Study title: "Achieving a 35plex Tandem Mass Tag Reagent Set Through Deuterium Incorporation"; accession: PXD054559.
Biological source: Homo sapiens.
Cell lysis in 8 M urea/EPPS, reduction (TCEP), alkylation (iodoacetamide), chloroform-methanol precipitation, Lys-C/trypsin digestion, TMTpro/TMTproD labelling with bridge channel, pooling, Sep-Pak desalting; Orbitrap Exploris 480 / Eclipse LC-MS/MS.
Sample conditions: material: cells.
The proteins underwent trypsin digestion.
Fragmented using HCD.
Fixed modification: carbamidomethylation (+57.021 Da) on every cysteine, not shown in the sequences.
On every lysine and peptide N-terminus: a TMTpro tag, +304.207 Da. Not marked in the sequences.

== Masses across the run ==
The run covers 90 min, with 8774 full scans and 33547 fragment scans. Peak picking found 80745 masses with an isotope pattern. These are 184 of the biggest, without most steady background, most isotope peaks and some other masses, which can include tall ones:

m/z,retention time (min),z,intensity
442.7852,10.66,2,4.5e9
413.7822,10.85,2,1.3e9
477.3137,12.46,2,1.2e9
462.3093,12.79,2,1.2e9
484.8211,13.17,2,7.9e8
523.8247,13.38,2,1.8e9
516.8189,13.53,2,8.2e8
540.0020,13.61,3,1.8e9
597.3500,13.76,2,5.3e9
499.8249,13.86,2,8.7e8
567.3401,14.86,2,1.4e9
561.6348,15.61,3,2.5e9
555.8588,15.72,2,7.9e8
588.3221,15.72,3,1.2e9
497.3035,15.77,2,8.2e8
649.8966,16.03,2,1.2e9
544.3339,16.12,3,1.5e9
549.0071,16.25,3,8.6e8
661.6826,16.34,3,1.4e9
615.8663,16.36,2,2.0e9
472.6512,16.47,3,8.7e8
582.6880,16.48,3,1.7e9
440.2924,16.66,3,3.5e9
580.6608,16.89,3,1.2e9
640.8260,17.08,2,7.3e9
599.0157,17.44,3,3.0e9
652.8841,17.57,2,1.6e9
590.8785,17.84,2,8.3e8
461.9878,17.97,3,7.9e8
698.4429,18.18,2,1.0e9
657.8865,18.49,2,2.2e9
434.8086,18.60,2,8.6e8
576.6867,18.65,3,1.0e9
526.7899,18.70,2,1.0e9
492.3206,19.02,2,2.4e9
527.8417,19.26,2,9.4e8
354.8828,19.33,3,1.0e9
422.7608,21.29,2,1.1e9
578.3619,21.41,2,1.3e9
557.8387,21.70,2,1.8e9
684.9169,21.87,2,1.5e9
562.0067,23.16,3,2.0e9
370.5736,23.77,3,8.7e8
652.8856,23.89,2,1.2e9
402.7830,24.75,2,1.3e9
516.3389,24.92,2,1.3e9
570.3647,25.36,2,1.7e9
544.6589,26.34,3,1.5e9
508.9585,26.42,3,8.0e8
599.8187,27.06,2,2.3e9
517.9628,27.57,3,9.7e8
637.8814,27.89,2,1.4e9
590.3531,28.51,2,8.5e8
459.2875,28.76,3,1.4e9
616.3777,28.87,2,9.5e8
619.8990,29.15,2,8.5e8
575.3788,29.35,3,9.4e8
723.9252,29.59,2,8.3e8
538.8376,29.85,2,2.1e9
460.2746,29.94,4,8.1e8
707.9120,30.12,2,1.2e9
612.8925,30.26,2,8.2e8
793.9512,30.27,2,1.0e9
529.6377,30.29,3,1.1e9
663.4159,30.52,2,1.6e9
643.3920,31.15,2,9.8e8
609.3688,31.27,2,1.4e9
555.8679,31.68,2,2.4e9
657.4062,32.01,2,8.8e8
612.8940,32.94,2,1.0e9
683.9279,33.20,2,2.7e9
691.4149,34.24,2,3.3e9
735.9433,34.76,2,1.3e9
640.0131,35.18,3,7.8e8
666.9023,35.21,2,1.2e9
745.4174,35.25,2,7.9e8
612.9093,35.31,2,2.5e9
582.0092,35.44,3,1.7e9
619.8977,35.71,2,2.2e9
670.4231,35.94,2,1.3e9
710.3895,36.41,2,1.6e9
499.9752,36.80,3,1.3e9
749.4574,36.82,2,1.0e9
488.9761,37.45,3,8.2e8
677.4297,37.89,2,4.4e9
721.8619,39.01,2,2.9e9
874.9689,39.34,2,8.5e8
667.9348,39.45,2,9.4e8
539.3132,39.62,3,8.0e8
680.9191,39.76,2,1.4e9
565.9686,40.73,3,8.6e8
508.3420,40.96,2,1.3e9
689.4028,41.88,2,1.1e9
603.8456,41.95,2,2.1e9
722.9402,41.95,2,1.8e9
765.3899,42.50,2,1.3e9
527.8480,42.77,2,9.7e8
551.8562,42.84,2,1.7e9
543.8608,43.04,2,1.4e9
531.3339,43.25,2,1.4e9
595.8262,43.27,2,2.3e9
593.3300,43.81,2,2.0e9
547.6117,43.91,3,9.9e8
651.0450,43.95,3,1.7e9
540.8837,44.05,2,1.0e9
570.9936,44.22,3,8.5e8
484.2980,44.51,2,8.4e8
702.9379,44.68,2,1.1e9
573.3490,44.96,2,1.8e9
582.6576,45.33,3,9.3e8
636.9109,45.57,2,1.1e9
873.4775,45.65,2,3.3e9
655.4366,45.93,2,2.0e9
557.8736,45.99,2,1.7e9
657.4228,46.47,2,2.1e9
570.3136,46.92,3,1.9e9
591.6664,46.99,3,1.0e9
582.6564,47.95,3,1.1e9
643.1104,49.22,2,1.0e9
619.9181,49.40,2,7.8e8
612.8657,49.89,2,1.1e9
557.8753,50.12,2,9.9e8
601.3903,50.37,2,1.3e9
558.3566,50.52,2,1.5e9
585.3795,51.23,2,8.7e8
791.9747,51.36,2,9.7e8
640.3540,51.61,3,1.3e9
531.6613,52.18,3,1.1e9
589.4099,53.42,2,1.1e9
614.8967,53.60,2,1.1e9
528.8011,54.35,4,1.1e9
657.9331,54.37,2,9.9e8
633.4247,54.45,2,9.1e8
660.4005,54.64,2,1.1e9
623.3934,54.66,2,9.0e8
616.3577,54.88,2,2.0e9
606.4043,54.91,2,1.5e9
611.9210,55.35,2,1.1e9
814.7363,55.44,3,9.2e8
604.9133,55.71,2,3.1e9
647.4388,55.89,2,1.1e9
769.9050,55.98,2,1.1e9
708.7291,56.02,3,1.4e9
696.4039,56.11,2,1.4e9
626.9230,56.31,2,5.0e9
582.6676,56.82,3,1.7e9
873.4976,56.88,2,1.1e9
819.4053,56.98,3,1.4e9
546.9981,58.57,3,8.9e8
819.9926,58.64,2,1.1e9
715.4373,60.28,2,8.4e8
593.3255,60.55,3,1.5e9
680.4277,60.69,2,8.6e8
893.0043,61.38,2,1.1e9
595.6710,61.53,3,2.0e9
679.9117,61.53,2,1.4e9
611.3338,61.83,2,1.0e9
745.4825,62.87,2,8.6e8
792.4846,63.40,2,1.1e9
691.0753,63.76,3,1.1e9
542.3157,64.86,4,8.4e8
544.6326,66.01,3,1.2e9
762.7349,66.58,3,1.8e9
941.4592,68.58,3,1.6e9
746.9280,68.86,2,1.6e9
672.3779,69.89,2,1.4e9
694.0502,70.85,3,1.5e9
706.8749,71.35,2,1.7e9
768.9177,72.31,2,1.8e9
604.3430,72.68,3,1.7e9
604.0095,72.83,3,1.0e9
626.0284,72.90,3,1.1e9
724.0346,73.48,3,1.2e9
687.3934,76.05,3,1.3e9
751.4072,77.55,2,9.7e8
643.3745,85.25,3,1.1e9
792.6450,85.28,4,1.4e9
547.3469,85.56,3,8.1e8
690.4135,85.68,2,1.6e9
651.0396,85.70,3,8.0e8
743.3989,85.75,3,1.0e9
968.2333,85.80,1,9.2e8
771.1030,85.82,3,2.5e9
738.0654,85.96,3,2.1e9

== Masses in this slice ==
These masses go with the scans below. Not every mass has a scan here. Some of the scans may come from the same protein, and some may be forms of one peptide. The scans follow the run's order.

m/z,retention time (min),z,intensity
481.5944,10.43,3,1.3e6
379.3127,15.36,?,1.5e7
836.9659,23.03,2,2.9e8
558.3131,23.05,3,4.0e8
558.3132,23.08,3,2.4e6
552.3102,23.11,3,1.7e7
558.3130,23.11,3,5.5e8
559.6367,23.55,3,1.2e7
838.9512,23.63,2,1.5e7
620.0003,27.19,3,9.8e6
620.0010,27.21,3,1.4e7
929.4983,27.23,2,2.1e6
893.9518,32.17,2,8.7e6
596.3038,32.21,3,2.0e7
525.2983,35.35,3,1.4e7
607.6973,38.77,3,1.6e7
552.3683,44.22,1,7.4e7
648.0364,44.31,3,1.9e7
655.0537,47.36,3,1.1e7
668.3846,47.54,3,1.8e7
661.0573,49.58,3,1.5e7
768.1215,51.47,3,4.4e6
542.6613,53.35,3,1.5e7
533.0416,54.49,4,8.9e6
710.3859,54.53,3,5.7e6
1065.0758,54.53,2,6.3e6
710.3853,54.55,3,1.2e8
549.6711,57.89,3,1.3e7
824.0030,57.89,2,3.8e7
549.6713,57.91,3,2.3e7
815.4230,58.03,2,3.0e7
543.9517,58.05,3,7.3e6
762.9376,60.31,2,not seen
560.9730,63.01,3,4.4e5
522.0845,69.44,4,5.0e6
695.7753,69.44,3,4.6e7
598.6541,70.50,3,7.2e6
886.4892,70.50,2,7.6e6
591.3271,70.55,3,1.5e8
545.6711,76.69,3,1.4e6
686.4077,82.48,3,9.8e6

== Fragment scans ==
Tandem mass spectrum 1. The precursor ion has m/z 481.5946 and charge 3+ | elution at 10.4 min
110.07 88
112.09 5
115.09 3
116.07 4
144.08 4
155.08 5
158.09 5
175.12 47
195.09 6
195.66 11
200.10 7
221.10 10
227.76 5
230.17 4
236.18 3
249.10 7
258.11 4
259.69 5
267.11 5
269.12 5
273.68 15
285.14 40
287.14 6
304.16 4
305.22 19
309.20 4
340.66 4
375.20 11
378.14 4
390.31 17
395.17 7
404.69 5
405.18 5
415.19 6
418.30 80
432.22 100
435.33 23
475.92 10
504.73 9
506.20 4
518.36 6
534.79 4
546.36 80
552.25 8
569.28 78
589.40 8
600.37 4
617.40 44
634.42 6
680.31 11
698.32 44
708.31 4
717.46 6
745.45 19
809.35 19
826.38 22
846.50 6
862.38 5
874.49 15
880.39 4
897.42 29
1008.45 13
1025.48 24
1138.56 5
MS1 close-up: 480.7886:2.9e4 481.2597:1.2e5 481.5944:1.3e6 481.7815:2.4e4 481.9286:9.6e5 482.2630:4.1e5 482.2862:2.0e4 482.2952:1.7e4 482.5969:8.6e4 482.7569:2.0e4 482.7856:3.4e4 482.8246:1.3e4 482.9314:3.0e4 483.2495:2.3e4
Peak assignments:
  110.07 H immonium
  112.09 R-NH3 immonium
  158.09 y1-NH3
  175.12 y1
  195.09 int. HG
  200.10 int. QA
  249.10 int. EH-H2O
  258.11 int. QE
  267.11 int. EH
  285.14 y5²⁺
  287.14 y2-NH3
  304.16 y2
  305.22 intact tag
  340.66 y6-H2O²⁺
  375.20 y3
  390.31 a1
  395.17 int. QEH
  404.69 y7-H2O²⁺
  405.18 y7-NH3²⁺
  415.19 y4-NH3
  418.30 b1
  432.22 y4
  475.92 precursor-NH3³⁺
  504.73 y9-NH3²⁺
  518.36 a2
  534.79 b7²⁺
  546.36 b2
  552.25 y5-NH3
  569.28 y5
  589.40 a3
  600.37 b3-NH3
  617.40 b3
  680.31 y6-H2O
  698.32 y6
  717.46 a4
  745.45 b4
  809.35 y7-NH3
  826.38 y7
  846.50 a5
  874.49 b5
  880.39 y8-NH3
  897.42 y8
  1008.45 y9-NH3
  1025.48 y9
Peptide candidates:
1) LQAQEHGAER | firm, 99%
Protein: Rab GTPase-binding effector protein 2 (RABEP2, Q9H5N1)

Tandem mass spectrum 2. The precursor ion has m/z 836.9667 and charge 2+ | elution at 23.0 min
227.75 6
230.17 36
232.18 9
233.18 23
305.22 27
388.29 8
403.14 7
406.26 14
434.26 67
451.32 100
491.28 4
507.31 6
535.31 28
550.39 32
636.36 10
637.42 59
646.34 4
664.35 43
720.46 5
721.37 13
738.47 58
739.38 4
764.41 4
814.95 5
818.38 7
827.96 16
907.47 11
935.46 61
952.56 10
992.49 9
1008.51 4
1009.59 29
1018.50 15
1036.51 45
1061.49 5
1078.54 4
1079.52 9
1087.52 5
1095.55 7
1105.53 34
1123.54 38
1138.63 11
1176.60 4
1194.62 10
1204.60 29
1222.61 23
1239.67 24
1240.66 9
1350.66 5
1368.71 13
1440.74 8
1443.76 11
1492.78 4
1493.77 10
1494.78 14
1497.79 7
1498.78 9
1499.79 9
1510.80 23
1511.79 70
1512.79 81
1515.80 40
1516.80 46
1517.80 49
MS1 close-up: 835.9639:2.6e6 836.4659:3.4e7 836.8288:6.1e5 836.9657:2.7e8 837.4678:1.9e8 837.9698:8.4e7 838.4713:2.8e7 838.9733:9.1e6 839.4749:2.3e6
Peak assignments:
  305.22 intact tag
  403.14 int. TEGD
  406.26 a1
  434.26 b1
  451.32 y1
  507.31 a2
  535.31 b2
  550.39 y2
  636.36 a3
  637.42 y3
  646.34 b3-H2O
  664.35 b3
  720.46 y4-H2O
  721.37 b4
  738.47 y4
  818.38 b5-H2O
  827.96 precursor-H2O²⁺
  907.47 a6
  935.46 b6
  952.56 y6
  1008.51 a7
  1009.59 y7
  1018.50 b7-H2O
  1036.51 b7
  1095.55 a8
  1105.53 b8-H2O
  1123.54 b8
  1138.63 y8
  1194.62 a9
  1204.60 b9-H2O
  1222.61 b9
  1239.67 y9
Peptide candidates:
1) ETEGDVTSVK | firm, 99%
Protein: T-complex protein 1 subunit theta (CCT8, P50990)

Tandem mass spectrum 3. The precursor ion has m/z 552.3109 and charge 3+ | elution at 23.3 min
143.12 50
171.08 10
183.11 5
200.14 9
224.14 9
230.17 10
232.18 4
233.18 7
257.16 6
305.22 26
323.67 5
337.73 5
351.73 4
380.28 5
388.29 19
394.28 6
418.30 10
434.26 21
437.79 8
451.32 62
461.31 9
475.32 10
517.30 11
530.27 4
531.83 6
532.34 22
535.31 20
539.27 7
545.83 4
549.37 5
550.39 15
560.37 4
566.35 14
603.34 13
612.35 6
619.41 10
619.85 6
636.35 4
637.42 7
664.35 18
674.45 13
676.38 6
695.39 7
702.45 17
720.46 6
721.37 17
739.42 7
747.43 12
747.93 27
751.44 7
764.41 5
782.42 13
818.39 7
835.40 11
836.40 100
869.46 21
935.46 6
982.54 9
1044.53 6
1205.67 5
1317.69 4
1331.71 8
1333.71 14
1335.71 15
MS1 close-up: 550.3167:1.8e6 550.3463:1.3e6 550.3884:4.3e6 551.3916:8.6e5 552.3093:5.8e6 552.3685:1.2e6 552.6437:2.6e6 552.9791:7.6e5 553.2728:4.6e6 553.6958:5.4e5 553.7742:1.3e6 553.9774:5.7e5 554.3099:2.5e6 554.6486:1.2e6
Against scan 2, this peptide measures about 18.01 Da lighter. Recurring here: scan 2's b1, b2, b3, b4, b6, y1, y2 and y3. Moved by the same mass: scan 2's y4 to 720.46.
Peak assignments:
  305.22 intact tag
  351.73 y4-H2O²⁺
  434.26 b1
  451.32 y1
  517.30 b2-H2O
  535.31 b2
  550.39 y2
  619.41 y3-H2O
  636.35 a3
  637.42 y3
  664.35 b3
  702.45 y4-H2O
  720.46 y4
  721.37 b4
  818.39 b5-H2O
  836.40 b5
  935.46 b6
Peptide candidates:
1) ETEGDVT[Dehydrated]SVK | fair, 80%
2) ETEGDVTS[Dehydrated]VK | speculative, 10%
Protein: T-complex protein 1 subunit theta (CCT8, P50990)

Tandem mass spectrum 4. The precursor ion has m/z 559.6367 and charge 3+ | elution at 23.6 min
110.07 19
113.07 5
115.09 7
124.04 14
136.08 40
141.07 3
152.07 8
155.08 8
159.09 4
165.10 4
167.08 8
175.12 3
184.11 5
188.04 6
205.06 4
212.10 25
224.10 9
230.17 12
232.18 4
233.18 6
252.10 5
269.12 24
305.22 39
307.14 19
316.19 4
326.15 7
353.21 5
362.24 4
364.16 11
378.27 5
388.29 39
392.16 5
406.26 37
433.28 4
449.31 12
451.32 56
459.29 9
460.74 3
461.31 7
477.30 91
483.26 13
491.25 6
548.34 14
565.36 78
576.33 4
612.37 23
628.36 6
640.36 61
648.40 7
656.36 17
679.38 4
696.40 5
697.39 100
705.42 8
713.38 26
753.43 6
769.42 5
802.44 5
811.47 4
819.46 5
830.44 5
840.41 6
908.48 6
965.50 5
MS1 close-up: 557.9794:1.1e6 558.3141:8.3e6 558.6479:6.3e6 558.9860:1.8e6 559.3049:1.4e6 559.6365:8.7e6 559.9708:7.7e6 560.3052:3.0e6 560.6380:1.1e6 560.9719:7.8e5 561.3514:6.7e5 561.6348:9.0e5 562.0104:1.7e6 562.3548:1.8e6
Peak assignments:
  136.08 Y immonium
  155.08 int. GP
  184.11 int. PN-CO
  205.06 int. GM[Oxidation]
  212.10 int. PN
  269.12 int. GPN
  305.22 intact tag
  326.15 int. GPNG
  378.27 a1
  406.26 b1
  449.31 a2
  451.32 y1
  459.29 b2-H2O
  477.30 b2
  548.34 y2-NH3
  565.36 y2
  612.37 a3
  640.36 b3
  648.40 y3-CH4SO
  679.38 b4-H2O
  697.39 b4
  705.42 y4-CH4SO
  769.42 y4
  819.46 y5-CH4SO
  908.48 b6
  965.50 b7
Peptide candidates:
1) TAYGPNGM[Oxidation]NK | firm, 99%
Protein: T-complex protein 1 subunit theta (CCT8, P50990)

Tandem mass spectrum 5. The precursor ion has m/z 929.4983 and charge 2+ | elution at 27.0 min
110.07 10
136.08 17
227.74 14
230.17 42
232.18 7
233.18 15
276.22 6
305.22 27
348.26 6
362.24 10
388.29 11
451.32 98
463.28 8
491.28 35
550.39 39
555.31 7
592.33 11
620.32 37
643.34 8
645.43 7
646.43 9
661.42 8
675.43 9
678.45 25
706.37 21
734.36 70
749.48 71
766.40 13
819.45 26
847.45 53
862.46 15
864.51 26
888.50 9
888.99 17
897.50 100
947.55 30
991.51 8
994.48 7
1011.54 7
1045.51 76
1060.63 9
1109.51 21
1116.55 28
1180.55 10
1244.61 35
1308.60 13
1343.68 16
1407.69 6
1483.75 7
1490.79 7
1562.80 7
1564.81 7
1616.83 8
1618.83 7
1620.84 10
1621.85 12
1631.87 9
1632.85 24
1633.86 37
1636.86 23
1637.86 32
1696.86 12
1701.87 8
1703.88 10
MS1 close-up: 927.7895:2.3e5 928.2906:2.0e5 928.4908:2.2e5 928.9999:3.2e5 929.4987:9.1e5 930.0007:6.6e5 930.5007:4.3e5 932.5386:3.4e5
Peak assignments:
  305.22 intact tag
  362.24 b1
  451.32 y1
  463.28 a2
  491.28 b2
  550.39 y2
  592.33 a3
  620.32 b3
  661.42 y3-NH3
  678.45 y3
  706.37 a4
  734.36 b4
  749.48 y4
  819.45 a5
  847.45 b5
  864.51 y5
  897.50 precursor-CH4SO²⁺
  947.55 y6-CH4SO
  994.48 b6
  1011.54 y6
  1045.51 b7-CH4SO
  1060.63 y7-CH4SO
  1109.51 b7
  1116.55 b8-CH4SO
  1180.55 b8
  1244.61 b9-CH4SO
  1308.60 b9
  1343.68 b10-CH4SO
  1407.69 b10
Peptide candidates:
1) GEENLM[Oxidation]DAQVK | firm, 99%
Protein: T-complex protein 1 subunit theta (CCT8, P50990)

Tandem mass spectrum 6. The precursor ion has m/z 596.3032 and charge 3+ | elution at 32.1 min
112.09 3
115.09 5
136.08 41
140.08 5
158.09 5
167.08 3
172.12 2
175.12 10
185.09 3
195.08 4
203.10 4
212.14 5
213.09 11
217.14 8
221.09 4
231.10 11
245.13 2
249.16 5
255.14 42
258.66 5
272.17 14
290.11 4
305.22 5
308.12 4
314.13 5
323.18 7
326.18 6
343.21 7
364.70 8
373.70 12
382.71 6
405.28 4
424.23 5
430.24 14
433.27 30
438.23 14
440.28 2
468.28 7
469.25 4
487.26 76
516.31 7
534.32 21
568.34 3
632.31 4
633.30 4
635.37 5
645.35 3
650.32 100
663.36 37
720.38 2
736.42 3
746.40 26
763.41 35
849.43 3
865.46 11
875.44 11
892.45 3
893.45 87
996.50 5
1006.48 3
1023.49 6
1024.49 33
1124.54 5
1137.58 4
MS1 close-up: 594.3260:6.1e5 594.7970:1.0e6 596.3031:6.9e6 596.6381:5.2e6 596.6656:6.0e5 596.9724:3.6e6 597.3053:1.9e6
Peak assignments:
  112.09 R-NH3 immonium
  136.08 Y immonium
  158.09 y1-NH3
  175.12 y1
  203.10 int. TE-CO
  213.09 int. TE-H2O
  217.14 int. ML-CO
  221.09 int. YG
  231.10 int. TE
  245.13 int. ML
  255.14 y2-NH3
  272.17 y2
  290.11 int. YGS-H2O
  305.22 intact tag
  308.12 int. YGS
  326.18 y3-NH3
  343.21 y3
  405.28 a1
  430.24 y4
  433.27 b1
  469.25 y5-H2O
  487.26 y5
  516.31 b2-H2O
  534.32 b2
  632.31 y6-H2O
  633.30 y6-NH3
  635.37 a3
  645.35 b3-H2O
  650.32 y6
  663.36 b3
  746.40 b4-H2O
  763.41 y7
  865.46 a5
  875.44 b5-H2O
  893.45 b5
  996.50 a6
  1006.48 b6-H2O
  1023.49 y9
  1024.49 b6
  1124.54 y10
  1137.58 b7
Peptide candidates:
1) QTETEMLYGSAPR | firm, 99%
Protein: Protein regulator of cytokinesis 1 (PRC1, O43663)

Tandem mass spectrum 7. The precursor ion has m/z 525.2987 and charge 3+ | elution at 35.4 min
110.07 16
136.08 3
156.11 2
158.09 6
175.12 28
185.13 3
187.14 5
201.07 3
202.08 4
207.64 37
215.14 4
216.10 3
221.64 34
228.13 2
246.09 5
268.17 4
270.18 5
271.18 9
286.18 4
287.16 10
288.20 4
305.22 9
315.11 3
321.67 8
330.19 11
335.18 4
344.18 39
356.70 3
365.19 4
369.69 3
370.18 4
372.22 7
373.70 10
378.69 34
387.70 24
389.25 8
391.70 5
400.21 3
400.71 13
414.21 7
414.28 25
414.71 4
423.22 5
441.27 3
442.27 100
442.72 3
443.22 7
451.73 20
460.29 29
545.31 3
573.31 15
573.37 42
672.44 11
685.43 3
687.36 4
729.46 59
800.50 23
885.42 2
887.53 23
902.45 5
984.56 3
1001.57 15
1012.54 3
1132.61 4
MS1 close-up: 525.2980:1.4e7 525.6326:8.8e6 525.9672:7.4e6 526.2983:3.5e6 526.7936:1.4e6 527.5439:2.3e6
Peak assignments:
  110.07 H immonium
  158.09 y1-NH3
  175.12 y1
  185.13 int. LA
  187.14 int. TL-CO
  202.08 int. NS
  215.14 int. TL
  216.10 int. SAG
  221.64 b1²⁺
  228.13 int. AGV
  246.09 int. MN
  268.17 int. LAT-H2O
  270.18 int. GVL
  271.18 y2-NH3
  286.18 int. LAT
  287.16 b2²⁺
  288.20 y2
  305.22 intact tag
  335.18 b3-H2O²⁺
  344.18 b3²⁺
  372.22 y3-NH3
  378.69 b4-H2O²⁺
  387.70 b4²⁺
  389.25 y3
  414.21 b5-H2O²⁺
  414.28 a1
  423.22 b5²⁺
  442.27 b1
  442.72 b6-H2O²⁺
  443.22 b6-NH3²⁺
  451.73 b6²⁺
  460.29 y4
  545.31 a2
  573.31 b2
  573.37 y5
  672.44 y6
  687.36 b3
  729.46 y7
  800.50 y8
  885.42 b6-NH3
  887.53 y9
  902.45 b6
  1001.57 y10
  1132.61 y11
Peptide candidates:
1) HMNSAGVLATLR | firm, 99%
Protein: 3'(2'),5'-bisphosphate nucleotidase 1 (BPNT1, O95861)

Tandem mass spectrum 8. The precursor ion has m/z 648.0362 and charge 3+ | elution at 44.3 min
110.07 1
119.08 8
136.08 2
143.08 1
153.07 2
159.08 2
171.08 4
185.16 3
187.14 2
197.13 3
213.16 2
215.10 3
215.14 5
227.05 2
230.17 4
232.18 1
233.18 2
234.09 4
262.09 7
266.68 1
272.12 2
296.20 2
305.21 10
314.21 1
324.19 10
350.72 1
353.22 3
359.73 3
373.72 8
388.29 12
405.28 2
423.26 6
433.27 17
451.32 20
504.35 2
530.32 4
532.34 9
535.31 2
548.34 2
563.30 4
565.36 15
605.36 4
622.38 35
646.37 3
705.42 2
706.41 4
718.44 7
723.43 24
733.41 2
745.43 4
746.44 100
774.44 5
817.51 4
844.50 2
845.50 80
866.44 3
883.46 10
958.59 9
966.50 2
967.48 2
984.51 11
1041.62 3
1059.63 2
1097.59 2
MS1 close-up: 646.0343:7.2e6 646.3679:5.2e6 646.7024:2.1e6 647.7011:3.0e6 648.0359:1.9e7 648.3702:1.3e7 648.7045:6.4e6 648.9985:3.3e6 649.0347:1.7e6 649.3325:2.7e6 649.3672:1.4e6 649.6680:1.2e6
Peak assignments:
  159.08 int. TG
  185.16 int. VI-CO
  187.14 int. IT-CO
  197.13 int. IT-H2O
  213.16 int. VI
  215.10 int. VD
  215.14 int. IT
  234.09 int. TC-CO
  262.09 int. TC
  296.20 int. VIT-H2O
  305.21 intact tag
  314.21 int. VIT
  353.22 y4-H2O²⁺
  405.28 a1
  433.27 b1
  451.32 y1
  504.35 a2
  532.34 b2
  548.34 y2-NH3
  565.36 y2
  605.36 y3-NH3
  622.38 y3
  705.42 y4-H2O
  706.41 y4-NH3
  718.44 a4
  723.43 y4
  746.44 b4
  817.51 a5
  845.50 b5
  866.44 y5-NH3
  883.46 y5
  958.59 b6
  966.50 y6-H2O
  967.48 y6-NH3
  984.51 y6
  1041.62 b7-H2O
  1059.63 b7
  1097.59 y7
Peptide candidates:
1) QVDVVITCTGNK | firm, 99%
Protein: S-adenosylhomocysteine hydrolase-like protein 1 (AHCYL1, O43865)

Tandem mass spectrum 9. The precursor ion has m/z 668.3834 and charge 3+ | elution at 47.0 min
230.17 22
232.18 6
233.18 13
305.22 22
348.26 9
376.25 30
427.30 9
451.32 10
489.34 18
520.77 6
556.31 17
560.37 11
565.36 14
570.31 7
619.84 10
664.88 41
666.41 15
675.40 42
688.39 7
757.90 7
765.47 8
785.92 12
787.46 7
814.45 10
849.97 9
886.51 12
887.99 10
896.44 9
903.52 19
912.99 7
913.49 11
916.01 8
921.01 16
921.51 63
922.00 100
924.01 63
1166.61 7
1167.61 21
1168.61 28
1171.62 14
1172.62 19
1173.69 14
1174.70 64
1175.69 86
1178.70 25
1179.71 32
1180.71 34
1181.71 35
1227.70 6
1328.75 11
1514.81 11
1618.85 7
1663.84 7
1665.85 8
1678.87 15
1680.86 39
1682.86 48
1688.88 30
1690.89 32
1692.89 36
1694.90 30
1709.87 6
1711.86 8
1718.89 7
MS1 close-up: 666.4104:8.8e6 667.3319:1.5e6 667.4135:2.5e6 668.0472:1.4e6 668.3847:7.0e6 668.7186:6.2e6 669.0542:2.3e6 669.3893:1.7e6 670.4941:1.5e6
Peak assignments: none
Peptide candidates: unassigned

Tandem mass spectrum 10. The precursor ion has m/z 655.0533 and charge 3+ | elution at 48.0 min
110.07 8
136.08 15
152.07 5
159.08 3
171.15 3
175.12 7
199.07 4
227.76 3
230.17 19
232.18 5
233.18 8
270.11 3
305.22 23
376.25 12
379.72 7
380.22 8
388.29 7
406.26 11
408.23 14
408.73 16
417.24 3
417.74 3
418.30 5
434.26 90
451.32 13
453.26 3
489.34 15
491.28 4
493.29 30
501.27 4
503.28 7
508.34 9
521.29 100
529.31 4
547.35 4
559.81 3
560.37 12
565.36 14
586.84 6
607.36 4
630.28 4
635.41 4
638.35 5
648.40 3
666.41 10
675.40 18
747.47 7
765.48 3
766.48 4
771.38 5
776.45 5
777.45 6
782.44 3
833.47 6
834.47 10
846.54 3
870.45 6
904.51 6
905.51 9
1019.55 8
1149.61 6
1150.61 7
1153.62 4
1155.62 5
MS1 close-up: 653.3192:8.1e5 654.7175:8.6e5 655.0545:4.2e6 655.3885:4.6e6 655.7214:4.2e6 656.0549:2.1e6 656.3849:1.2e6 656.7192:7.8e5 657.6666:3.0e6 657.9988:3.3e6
Peak assignments: none
Peptide candidates: not identified

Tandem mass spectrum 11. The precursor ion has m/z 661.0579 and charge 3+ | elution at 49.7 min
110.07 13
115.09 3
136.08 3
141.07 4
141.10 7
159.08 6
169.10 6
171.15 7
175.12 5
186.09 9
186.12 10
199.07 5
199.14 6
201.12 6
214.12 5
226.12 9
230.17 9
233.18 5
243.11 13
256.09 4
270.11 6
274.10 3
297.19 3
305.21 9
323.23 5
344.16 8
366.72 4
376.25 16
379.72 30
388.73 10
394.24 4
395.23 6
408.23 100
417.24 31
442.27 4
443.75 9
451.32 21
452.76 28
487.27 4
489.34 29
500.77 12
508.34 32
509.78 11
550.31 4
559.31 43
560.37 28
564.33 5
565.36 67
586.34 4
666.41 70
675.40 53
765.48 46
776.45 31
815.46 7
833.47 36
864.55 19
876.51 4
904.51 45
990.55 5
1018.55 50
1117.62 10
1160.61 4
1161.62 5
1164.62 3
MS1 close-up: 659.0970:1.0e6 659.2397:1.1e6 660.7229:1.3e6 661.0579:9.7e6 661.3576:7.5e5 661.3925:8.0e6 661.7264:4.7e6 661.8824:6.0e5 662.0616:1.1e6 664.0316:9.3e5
Peak assignments:
  141.07 int. TG-H2O
  159.08 int. TG
  171.15 int. VV-CO
  186.09 int. AN
  186.12 int. NV-CO
  199.14 int. VV
  201.12 int. VT
  214.12 int. NV
  243.11 int. GAN
  256.09 int. DTG-H2O
  274.10 int. DTG
  305.21 intact tag
  344.16 int. TGAN
  376.25 b1
  451.32 y1
  489.34 b2
  508.34 y2
  560.37 b3
  565.36 y3
  666.41 y4
  675.40 b4
  765.48 y5
  776.45 b5
  815.46 b6-H2O
  833.47 b6
  864.55 y6
  876.51 a7
  904.51 b7
  990.55 a8
  1018.55 b8
  1117.62 b9
Peptide candidates:
1) AIADTGANVVVTGGK | firm, 99%
Protein: T-complex protein 1 subunit theta (CCT8, P50990)

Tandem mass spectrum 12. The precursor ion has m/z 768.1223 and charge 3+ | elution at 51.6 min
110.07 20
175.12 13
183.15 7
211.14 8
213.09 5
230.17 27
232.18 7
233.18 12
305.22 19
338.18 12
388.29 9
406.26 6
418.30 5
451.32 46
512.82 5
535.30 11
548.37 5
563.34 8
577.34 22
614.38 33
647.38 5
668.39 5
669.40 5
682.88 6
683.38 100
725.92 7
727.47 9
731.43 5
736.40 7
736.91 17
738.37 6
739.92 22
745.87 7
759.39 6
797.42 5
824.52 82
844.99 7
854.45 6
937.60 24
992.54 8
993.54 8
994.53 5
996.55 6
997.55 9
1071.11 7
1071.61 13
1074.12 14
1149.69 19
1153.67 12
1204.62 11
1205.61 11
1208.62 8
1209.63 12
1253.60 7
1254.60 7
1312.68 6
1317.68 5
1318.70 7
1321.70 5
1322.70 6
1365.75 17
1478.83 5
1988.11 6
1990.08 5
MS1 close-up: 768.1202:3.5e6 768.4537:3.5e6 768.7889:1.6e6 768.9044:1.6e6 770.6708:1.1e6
Peak assignments:
  183.15 int. IP-CO
  211.14 int. IP
  213.09 int. PD
  305.22 intact tag
  406.26 b1
  451.32 y1
  512.82 b4²⁺
  535.30 b2
  577.34 b5²⁺
  614.38 y2
  683.38 b7²⁺
  727.47 y3
  739.92 b8²⁺
  824.52 y4
  844.99 b10²⁺
  937.60 y5
  1149.69 y7
  1153.67 b5
  1365.75 b7
  1478.83 b8
Peptide candidates:
1) TEGKEPDIPLYK | firm, 99%
Protein: Ribonuclease 3 (DROSHA, Q9NRR4)

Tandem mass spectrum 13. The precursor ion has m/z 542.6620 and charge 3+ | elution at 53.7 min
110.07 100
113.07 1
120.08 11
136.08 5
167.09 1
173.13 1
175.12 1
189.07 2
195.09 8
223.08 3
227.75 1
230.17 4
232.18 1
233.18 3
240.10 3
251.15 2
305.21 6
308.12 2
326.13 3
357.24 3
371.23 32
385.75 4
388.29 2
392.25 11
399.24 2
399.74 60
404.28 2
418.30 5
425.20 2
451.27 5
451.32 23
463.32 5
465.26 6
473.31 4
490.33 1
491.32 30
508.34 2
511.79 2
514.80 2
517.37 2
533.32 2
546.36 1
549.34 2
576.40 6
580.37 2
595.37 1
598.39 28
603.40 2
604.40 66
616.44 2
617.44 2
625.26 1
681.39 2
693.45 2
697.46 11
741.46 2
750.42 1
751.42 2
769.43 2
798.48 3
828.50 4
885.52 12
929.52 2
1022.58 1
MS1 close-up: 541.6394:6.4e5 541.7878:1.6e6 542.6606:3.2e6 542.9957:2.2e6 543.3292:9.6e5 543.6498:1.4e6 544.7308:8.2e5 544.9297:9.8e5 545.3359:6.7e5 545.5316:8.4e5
Peak assignments:
  110.07 H immonium
  120.08 F immonium
  167.09 int. HG-CO
  189.07 int. GM
  195.09 int. HG
  251.15 int. LH
  305.21 intact tag
  326.13 int. HGM
  371.23 b4²⁺
  392.25 b1
  399.74 b5²⁺
  425.20 int. HGMV
  451.32 y1
  463.32 a2
  465.26 b6²⁺
  473.31 b2-H2O
  491.32 b2
  511.79 y6²⁺
  514.80 b7²⁺
  576.40 a3
  598.39 y2
  604.40 b3
  697.46 y3
  741.46 b4
  798.48 b5
  828.50 y4
  885.52 y5
  929.52 b6
  1022.58 y6
Peptide candidates:
1) SVLHGMVFK | firm, 99%
Protein: T-complex protein 1 subunit theta (CCT8, P50990)

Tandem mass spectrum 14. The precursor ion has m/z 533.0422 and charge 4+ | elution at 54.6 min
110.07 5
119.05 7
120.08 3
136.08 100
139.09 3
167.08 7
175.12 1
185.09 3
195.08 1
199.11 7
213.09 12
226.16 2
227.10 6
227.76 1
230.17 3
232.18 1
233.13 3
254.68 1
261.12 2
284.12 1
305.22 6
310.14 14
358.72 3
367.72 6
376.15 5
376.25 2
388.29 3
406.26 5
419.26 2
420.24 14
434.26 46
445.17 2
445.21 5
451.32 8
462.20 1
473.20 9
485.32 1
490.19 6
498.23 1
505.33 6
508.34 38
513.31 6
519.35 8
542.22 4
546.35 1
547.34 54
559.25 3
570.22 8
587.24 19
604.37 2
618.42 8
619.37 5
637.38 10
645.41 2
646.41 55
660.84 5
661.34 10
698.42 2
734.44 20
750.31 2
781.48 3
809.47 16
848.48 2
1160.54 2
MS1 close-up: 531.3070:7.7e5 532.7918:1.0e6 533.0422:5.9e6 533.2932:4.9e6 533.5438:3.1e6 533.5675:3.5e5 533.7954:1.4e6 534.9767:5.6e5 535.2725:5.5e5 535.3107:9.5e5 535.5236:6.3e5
Peak assignments:
  136.08 Y immonium
  185.09 int. PD-CO
  199.11 int. PE-CO
  213.09 int. PD
  226.16 y1²⁺
  227.10 int. PE
  233.13 int. YP-CO
  254.68 y2²⁺
  261.12 int. YP
  284.12 int. PEG
  305.22 intact tag
  310.14 int. PPD
  358.72 y4-H2O²⁺
  367.72 y4²⁺
  376.15 int. PDY
  406.26 a1
  434.26 b1
  451.32 y1
  473.20 int. YPPD
  490.19 int. PDYN
  508.34 y2
  519.35 a2
  547.34 b2
  587.24 int. PPDYN
  618.42 a3
  637.38 y3
  646.41 b3
  660.84 y9²⁺
  734.44 y4
  781.48 a4
  809.47 b4
  848.48 y5
Peptide candidates:
1) ELVYPPDYNPEGK | firm, 99%
Protein: X-ray repair cross-complementing protein 6 (XRCC6, P12956)

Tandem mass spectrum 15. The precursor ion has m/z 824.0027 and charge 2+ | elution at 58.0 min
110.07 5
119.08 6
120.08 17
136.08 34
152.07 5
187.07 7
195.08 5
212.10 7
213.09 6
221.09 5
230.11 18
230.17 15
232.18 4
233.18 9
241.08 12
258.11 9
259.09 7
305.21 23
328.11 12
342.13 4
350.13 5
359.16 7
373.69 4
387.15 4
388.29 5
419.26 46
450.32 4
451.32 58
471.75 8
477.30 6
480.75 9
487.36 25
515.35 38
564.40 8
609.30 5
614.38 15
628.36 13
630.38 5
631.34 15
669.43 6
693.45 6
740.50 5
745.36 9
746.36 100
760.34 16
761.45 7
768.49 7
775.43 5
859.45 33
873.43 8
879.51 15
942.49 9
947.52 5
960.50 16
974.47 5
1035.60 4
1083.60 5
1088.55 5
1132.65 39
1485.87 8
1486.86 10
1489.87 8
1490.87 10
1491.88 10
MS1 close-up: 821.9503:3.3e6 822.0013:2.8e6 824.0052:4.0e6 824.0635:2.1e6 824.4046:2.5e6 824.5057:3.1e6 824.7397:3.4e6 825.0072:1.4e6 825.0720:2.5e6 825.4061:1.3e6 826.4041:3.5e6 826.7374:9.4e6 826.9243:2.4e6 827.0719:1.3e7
Peak assignments:
  305.21 intact tag
  451.32 y1
  487.36 a2
  515.35 b2
  564.40 y2
  669.43 b4
  693.45 y3
  740.50 a5
  768.49 b5
  879.51 y5
  1035.60 y7
  1083.60 b8
  1132.65 y8
Peptide candidates:
1) PLPGVGEELK | firm, 99%
Protein: S-adenosylhomocysteine hydrolase-like protein 1 (AHCYL1, O43865)

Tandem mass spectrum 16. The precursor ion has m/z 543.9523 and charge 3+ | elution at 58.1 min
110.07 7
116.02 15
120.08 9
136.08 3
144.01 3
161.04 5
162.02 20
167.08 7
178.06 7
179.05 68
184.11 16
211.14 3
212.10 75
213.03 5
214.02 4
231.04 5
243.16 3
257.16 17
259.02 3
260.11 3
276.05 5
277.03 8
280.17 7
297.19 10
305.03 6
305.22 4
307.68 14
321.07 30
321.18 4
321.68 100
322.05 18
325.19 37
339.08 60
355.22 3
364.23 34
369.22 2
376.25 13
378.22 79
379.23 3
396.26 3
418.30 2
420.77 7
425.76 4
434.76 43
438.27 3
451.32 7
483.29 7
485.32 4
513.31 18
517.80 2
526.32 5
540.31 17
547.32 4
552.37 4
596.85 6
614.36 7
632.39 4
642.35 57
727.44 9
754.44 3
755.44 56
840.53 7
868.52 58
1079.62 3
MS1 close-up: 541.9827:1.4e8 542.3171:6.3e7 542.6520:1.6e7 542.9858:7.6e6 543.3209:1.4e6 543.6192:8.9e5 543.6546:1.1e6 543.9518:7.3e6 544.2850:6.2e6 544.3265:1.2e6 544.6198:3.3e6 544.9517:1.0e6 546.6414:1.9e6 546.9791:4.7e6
Peak assignments:
  110.07 H immonium
  161.04 y1-H2O
  179.05 y1
  184.11 int. PN-CO
  211.14 int. LP
  212.10 int. PN
  257.16 b2²⁺
  260.11 int. VC
  305.22 intact tag
  321.07 y2-H2O
  321.68 b3²⁺
  325.19 int. LPN
  339.08 y2
  369.22 b4-H2O²⁺
  376.25 b1
  378.22 b4²⁺
  425.76 b5-H2O²⁺
  434.76 b5²⁺
  438.27 int. ILPN
  483.29 b6²⁺
  485.32 a2
  513.31 b2
  540.31 b7²⁺
  596.85 b8²⁺
  614.36 a3
  642.35 b3
  727.44 a4
  755.44 b4
  840.53 a5
  868.52 b5
  1079.62 b7
Peptide candidates:
1) AHEILPNLVCC | firm, 99%
Protein: T-complex protein 1 subunit theta (CCT8, P50990)

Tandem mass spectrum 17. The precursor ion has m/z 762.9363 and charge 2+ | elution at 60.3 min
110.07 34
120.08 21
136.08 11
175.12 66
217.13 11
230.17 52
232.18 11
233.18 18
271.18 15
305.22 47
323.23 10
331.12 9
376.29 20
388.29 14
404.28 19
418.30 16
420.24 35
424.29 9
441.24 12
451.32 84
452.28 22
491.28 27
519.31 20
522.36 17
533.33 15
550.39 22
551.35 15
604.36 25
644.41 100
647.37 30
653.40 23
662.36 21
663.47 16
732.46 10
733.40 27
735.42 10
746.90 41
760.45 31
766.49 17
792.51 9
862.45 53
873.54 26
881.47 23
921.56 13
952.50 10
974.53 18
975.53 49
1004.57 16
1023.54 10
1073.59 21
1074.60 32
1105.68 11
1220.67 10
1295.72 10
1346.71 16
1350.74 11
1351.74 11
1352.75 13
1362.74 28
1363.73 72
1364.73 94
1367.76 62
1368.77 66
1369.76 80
Peak assignments:
  120.08 F immonium
  175.12 y1
  271.18 y2-NH3
  305.22 intact tag
  424.29 a1
  452.28 b1
  551.35 b2
  644.41 y6
  881.47 b5
  952.50 b6
  974.53 y9
  1023.54 b7
  1073.59 y10
Peptide candidates:
1) FVTNDAATILR | firm, 99%
Protein: T-complex protein 1 subunit theta (CCT8, P50990)

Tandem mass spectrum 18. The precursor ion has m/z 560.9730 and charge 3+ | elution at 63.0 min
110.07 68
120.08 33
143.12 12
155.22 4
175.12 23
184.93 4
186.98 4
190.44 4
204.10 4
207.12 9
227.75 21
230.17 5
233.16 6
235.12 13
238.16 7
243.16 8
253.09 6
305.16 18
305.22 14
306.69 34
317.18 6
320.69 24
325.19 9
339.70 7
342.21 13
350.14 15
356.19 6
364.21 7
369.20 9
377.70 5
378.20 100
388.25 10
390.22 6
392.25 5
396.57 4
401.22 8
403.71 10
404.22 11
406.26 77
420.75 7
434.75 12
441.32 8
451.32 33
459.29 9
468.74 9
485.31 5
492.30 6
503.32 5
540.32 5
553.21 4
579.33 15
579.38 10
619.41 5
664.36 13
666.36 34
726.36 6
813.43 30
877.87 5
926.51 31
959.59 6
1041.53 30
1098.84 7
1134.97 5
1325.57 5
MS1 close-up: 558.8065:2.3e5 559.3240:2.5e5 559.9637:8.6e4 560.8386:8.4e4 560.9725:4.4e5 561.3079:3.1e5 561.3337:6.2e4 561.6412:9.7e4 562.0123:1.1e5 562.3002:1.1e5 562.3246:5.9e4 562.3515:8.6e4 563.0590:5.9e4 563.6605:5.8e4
Peak assignments:
  110.07 H immonium
  120.08 F immonium
  175.12 y1
  207.12 int. PH-CO
  235.12 int. PH
  253.09 int. HD
  305.16 y2-NH3
  305.22 intact tag
  320.69 b3²⁺
  350.14 int. PHD
  369.20 b4-H2O²⁺
  378.20 b4²⁺
  406.26 b1
  434.75 b5²⁺
  485.31 b2-H2O
  492.30 y4
  503.32 b2
  579.33 y5
  666.36 y6
  813.43 y7
  926.51 y8
  1041.53 y9
Peptide candidates:
1) TPHDLFSSGLFR | firm, 99%
Protein: Multiple epidermal growth factor-like domains protein 8 (MEGF8, Q7Z7M0)

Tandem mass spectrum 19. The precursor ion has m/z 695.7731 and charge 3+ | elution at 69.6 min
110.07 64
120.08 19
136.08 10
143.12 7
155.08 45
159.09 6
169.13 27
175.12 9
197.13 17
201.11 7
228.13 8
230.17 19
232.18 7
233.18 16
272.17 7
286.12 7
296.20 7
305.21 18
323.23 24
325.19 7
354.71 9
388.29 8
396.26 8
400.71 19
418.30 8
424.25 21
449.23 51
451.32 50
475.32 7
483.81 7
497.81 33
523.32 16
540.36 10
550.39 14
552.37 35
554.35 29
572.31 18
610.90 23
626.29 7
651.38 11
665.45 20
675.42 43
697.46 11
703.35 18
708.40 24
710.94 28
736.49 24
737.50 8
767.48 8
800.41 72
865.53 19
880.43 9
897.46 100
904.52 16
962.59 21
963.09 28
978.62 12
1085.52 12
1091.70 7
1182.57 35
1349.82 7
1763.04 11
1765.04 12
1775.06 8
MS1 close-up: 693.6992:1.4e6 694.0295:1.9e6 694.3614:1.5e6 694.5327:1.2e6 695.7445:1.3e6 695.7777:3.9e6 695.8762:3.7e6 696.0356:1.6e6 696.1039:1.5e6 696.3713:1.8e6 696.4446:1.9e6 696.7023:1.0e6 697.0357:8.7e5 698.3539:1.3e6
Peak assignments:
  305.21 intact tag
  451.32 y1
  497.81 b3²⁺
  552.37 y2
  554.35 b4²⁺
  610.90 b5²⁺
  665.45 y3
  675.42 b6²⁺
  710.94 b7²⁺
  736.49 y4
  767.48 b8²⁺
  865.53 y5
  978.62 y6
  1091.70 y7
  1349.82 b6
Peptide candidates:
1) KQELLEALTK | firm, 99%
Protein: X-ray repair cross-complementing protein 6 (XRCC6, P12956)

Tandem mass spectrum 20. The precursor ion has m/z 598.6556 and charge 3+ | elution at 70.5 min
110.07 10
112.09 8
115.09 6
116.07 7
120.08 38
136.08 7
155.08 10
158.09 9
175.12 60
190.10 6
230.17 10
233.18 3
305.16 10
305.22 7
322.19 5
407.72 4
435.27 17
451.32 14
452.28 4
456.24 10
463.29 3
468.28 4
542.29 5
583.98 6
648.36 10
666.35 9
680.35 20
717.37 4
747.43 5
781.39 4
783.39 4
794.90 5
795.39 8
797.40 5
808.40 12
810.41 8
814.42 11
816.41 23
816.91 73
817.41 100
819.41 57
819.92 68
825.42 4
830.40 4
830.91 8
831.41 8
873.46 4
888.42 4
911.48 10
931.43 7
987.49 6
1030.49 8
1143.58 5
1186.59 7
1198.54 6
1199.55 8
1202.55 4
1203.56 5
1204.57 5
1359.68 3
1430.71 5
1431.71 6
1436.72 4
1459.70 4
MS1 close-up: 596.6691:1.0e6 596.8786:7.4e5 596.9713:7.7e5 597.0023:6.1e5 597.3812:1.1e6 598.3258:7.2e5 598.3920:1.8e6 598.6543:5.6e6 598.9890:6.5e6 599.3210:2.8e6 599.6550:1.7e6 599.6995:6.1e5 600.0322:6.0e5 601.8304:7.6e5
Peak assignments:
  112.09 R-NH3 immonium
  120.08 F immonium
  158.09 y1-NH3
  175.12 y1
  305.16 y2-NH3
  305.22 intact tag
  322.19 y2
  435.27 y3
  463.29 b2
  648.36 b4
  747.43 b5
  931.43 y7-NH3
  1030.49 y8-NH3
  1186.59 y10-NH3
  1359.68 b10
Peptide candidates:
1) GTQGVVTNFEIFR and a sodium ion in place of a proton (+21.982 Da), position not fixed by the fragments | good, 90%
Protein: Eukaryotic translation initiation factor 3 subunit B (EIF3B, P55884)

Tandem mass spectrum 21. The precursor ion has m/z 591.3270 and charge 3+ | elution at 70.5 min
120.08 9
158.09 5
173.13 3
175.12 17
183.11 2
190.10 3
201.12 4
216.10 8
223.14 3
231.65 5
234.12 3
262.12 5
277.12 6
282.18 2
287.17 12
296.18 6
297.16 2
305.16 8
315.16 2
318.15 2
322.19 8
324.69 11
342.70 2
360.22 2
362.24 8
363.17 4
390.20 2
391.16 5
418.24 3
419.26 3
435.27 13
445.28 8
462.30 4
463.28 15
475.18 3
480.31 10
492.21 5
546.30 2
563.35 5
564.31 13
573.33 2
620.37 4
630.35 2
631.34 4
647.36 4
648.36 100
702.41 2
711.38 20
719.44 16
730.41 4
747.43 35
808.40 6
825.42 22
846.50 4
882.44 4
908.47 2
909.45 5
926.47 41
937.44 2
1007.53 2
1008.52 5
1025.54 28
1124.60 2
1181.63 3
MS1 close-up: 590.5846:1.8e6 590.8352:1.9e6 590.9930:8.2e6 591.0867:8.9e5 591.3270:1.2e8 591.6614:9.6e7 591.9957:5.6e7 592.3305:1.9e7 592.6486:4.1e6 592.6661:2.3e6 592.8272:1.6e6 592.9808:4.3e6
Relative to scan 20, the neutral mass is about 21.99 Da lighter. Recurring here: scan 20's b2, b4, b5, y1, y2 and y3.
Peak assignments:
  120.08 F immonium
  158.09 y1-NH3
  173.13 int. VT-CO
  175.12 y1
  183.11 int. VT-H2O
  201.12 int. VT
  216.10 int. TN
  234.12 int. NF-CO
  262.12 int. NF
  277.12 int. FE
  297.16 int. VTN-H2O
  305.16 y2-NH3
  315.16 int. VTN
  322.19 y2
  362.24 b1
  363.17 int. TNF
  390.20 int. FEI
  391.16 int. NFE
  418.24 y3-NH3
  435.27 y3
  445.28 b2-H2O
  463.28 b2
  492.21 int. TNFE
  546.30 y4-H2O
  563.35 a3
  564.31 y4
  573.33 b3-H2O
  620.37 a4
  630.35 b4-H2O
  631.34 b4-NH3
  648.36 b4
  711.38 y5
  719.44 a5
  730.41 b5-NH3
  747.43 b5
  808.40 y6-NH3
  825.42 y6
  846.50 b6
  908.47 y7-H2O
  909.45 y7-NH3
  926.47 y7
  1007.53 y8-H2O
  1008.52 y8-NH3
  1025.54 y8
  1124.60 y9
  1181.63 y10
Peptide candidates:
1) GTQGVVTNFEIFR | firm, 99%
Protein: Eukaryotic translation initiation factor 3 subunit B (EIF3B, P55884)

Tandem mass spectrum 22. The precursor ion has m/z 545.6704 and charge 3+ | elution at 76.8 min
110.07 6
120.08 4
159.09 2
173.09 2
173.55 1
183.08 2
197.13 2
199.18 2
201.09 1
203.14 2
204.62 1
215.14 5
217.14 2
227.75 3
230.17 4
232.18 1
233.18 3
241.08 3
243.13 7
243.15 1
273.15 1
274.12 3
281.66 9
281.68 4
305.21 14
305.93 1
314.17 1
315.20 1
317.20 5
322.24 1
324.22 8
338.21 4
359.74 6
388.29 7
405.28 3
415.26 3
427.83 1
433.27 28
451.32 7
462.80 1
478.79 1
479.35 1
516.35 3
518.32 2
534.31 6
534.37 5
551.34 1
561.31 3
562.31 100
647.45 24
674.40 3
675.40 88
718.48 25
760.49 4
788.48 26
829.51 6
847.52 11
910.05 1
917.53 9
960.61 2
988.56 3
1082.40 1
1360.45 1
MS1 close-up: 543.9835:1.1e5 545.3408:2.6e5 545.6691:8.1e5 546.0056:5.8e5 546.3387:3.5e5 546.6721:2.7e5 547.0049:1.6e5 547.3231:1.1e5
Peak assignments:
  173.09 int. EA-CO
  183.08 int. EA-H2O
  197.13 int. LT[Dehydrated]
  201.09 int. EA
  215.14 int. EL-CO
  243.13 int. EL
  305.21 intact tag
  314.17 int. LEA
  324.22 y3²⁺
  359.74 y4²⁺
  405.28 a1
  415.26 y5-H2O²⁺
  433.27 b1
  451.32 y1
  516.35 y2-H2O
  562.31 b2
  675.40 b3
  718.48 y4
  760.49 a4
  788.48 b4
  829.51 y5-H2O
  847.52 y5
  917.53 b5
  960.61 y6
  988.56 b6
Peptide candidates:
1) QELLEALT[Dehydrated]K | good, 90%
Protein: X-ray repair cross-complementing protein 6 (XRCC6, P12956)

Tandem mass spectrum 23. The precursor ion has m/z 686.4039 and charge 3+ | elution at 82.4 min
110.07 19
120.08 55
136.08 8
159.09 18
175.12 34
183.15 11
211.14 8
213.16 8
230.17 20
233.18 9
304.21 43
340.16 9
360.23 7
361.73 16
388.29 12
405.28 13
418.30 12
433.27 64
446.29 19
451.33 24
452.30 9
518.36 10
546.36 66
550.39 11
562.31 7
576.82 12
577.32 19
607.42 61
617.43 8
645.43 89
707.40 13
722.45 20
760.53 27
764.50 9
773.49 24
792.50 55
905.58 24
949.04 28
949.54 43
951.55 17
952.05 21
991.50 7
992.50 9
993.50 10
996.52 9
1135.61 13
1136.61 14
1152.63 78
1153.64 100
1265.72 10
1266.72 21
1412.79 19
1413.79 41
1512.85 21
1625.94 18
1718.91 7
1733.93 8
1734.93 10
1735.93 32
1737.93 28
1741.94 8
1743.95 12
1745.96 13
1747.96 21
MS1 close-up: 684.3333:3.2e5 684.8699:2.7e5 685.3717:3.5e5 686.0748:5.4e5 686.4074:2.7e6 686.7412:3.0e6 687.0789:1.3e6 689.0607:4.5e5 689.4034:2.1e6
Peak assignments:
  120.08 F immonium
  175.12 y1
  183.15 int. LP-CO
  211.14 int. LP
  213.16 int. LV
  304.21 y2²⁺
  360.23 int. LVF
  361.73 y3²⁺
  405.28 a1
  433.27 b1
  518.36 a2
  546.36 b2
  576.82 y7²⁺
  607.42 y2
  617.43 a3
  645.43 b3
  722.45 y3
  764.50 a4
  792.50 b4
  905.58 b5
  1135.61 y7-NH3
  1136.61 y7-NH3 isotope
  1152.63 y7
  1153.64 y7 isotope
  1265.72 y8
  1412.79 y9
Peptide candidates:
1) QLVFLPFADDKR | firm, 99%
Protein: X-ray repair cross-complementing protein 6 (XRCC6, P12956)

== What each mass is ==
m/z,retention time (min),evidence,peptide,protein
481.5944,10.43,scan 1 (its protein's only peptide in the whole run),LQAQEHGAER,RABEP2 (rests on one peptide)
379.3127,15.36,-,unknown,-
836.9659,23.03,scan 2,ETEGDVTSVK,CCT8
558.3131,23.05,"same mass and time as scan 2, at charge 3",ETEGDVTSVK,CCT8
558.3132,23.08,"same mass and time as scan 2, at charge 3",ETEGDVTSVK,CCT8
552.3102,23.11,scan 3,ETEGDVT[Dehydrated]SVK (site uncertain),CCT8
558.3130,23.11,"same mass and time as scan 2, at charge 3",ETEGDVTSVK,CCT8
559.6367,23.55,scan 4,TAYGPNGM[Oxidation]NK,CCT8
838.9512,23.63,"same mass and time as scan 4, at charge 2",TAYGPNGM[Oxidation]NK,CCT8
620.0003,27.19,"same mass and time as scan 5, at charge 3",GEENLM[Oxidation]DAQVK,CCT8
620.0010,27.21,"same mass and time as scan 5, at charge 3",GEENLM[Oxidation]DAQVK,CCT8
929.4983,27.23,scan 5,GEENLM[Oxidation]DAQVK,CCT8
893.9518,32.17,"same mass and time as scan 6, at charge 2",QTETEMLYGSAPR,PRC1
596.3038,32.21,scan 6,QTETEMLYGSAPR,PRC1
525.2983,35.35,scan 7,HMNSAGVLATLR,BPNT1
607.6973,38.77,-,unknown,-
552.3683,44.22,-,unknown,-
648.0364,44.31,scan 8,QVDVVITCTGNK,AHCYL1
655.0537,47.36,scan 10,unknown,-
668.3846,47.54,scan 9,unknown,-
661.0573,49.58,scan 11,AIADTGANVVVTGGK,CCT8
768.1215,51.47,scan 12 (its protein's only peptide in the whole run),TEGKEPDIPLYK,DROSHA (rests on one peptide)
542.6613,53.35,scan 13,SVLHGMVFK,CCT8
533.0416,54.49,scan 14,ELVYPPDYNPEGK,XRCC6
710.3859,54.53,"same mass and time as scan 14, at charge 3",ELVYPPDYNPEGK,XRCC6
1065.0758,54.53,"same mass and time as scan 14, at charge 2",ELVYPPDYNPEGK,XRCC6
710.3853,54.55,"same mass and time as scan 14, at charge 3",ELVYPPDYNPEGK,XRCC6
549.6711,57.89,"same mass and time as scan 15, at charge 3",PLPGVGEELK,AHCYL1
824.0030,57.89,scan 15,PLPGVGEELK,AHCYL1
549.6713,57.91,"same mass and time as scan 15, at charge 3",PLPGVGEELK,AHCYL1
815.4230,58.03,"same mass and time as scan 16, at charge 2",AHEILPNLVCC,CCT8
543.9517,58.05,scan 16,AHEILPNLVCC,CCT8
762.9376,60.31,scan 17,FVTNDAATILR,CCT8
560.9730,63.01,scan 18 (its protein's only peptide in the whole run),TPHDLFSSGLFR,MEGF8 (rests on one peptide)
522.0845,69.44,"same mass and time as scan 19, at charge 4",KQELLEALTK,XRCC6
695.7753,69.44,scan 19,KQELLEALTK,XRCC6
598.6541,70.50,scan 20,"GTQGVVTNFEIFR and a sodium ion in place of a proton (+21.982 Da), position not fixed by the fragments",EIF3B
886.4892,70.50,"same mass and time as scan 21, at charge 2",GTQGVVTNFEIFR,EIF3B
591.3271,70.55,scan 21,GTQGVVTNFEIFR,EIF3B
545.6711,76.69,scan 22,QELLEALT[Dehydrated]K,XRCC6
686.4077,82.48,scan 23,QLVFLPFADDKR,XRCC6

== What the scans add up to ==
- Scans 2, 3, 4, 5, 11, 13, 16 and 17: 7 peptides of T-complex protein 1 subunit theta (CCT8, P50990). These scans cover residues 45-54, 64-74, 139-149, 216-224, 226-235 and 271-296 of its 548 residues.
- Scans 8 and 15: 2 peptides of S-adenosylhomocysteine hydrolase-like protein 1 (AHCYL1, O43865). These scans cover residues 8-17 and 366-377 of its 530 residues.
- Scans 14, 19, 22 and 23: 4 peptides of X-ray repair cross-complementing protein 6 (XRCC6, P12956). These scans cover residues 433-444, 527-539 and 596-605 of its 609 residues.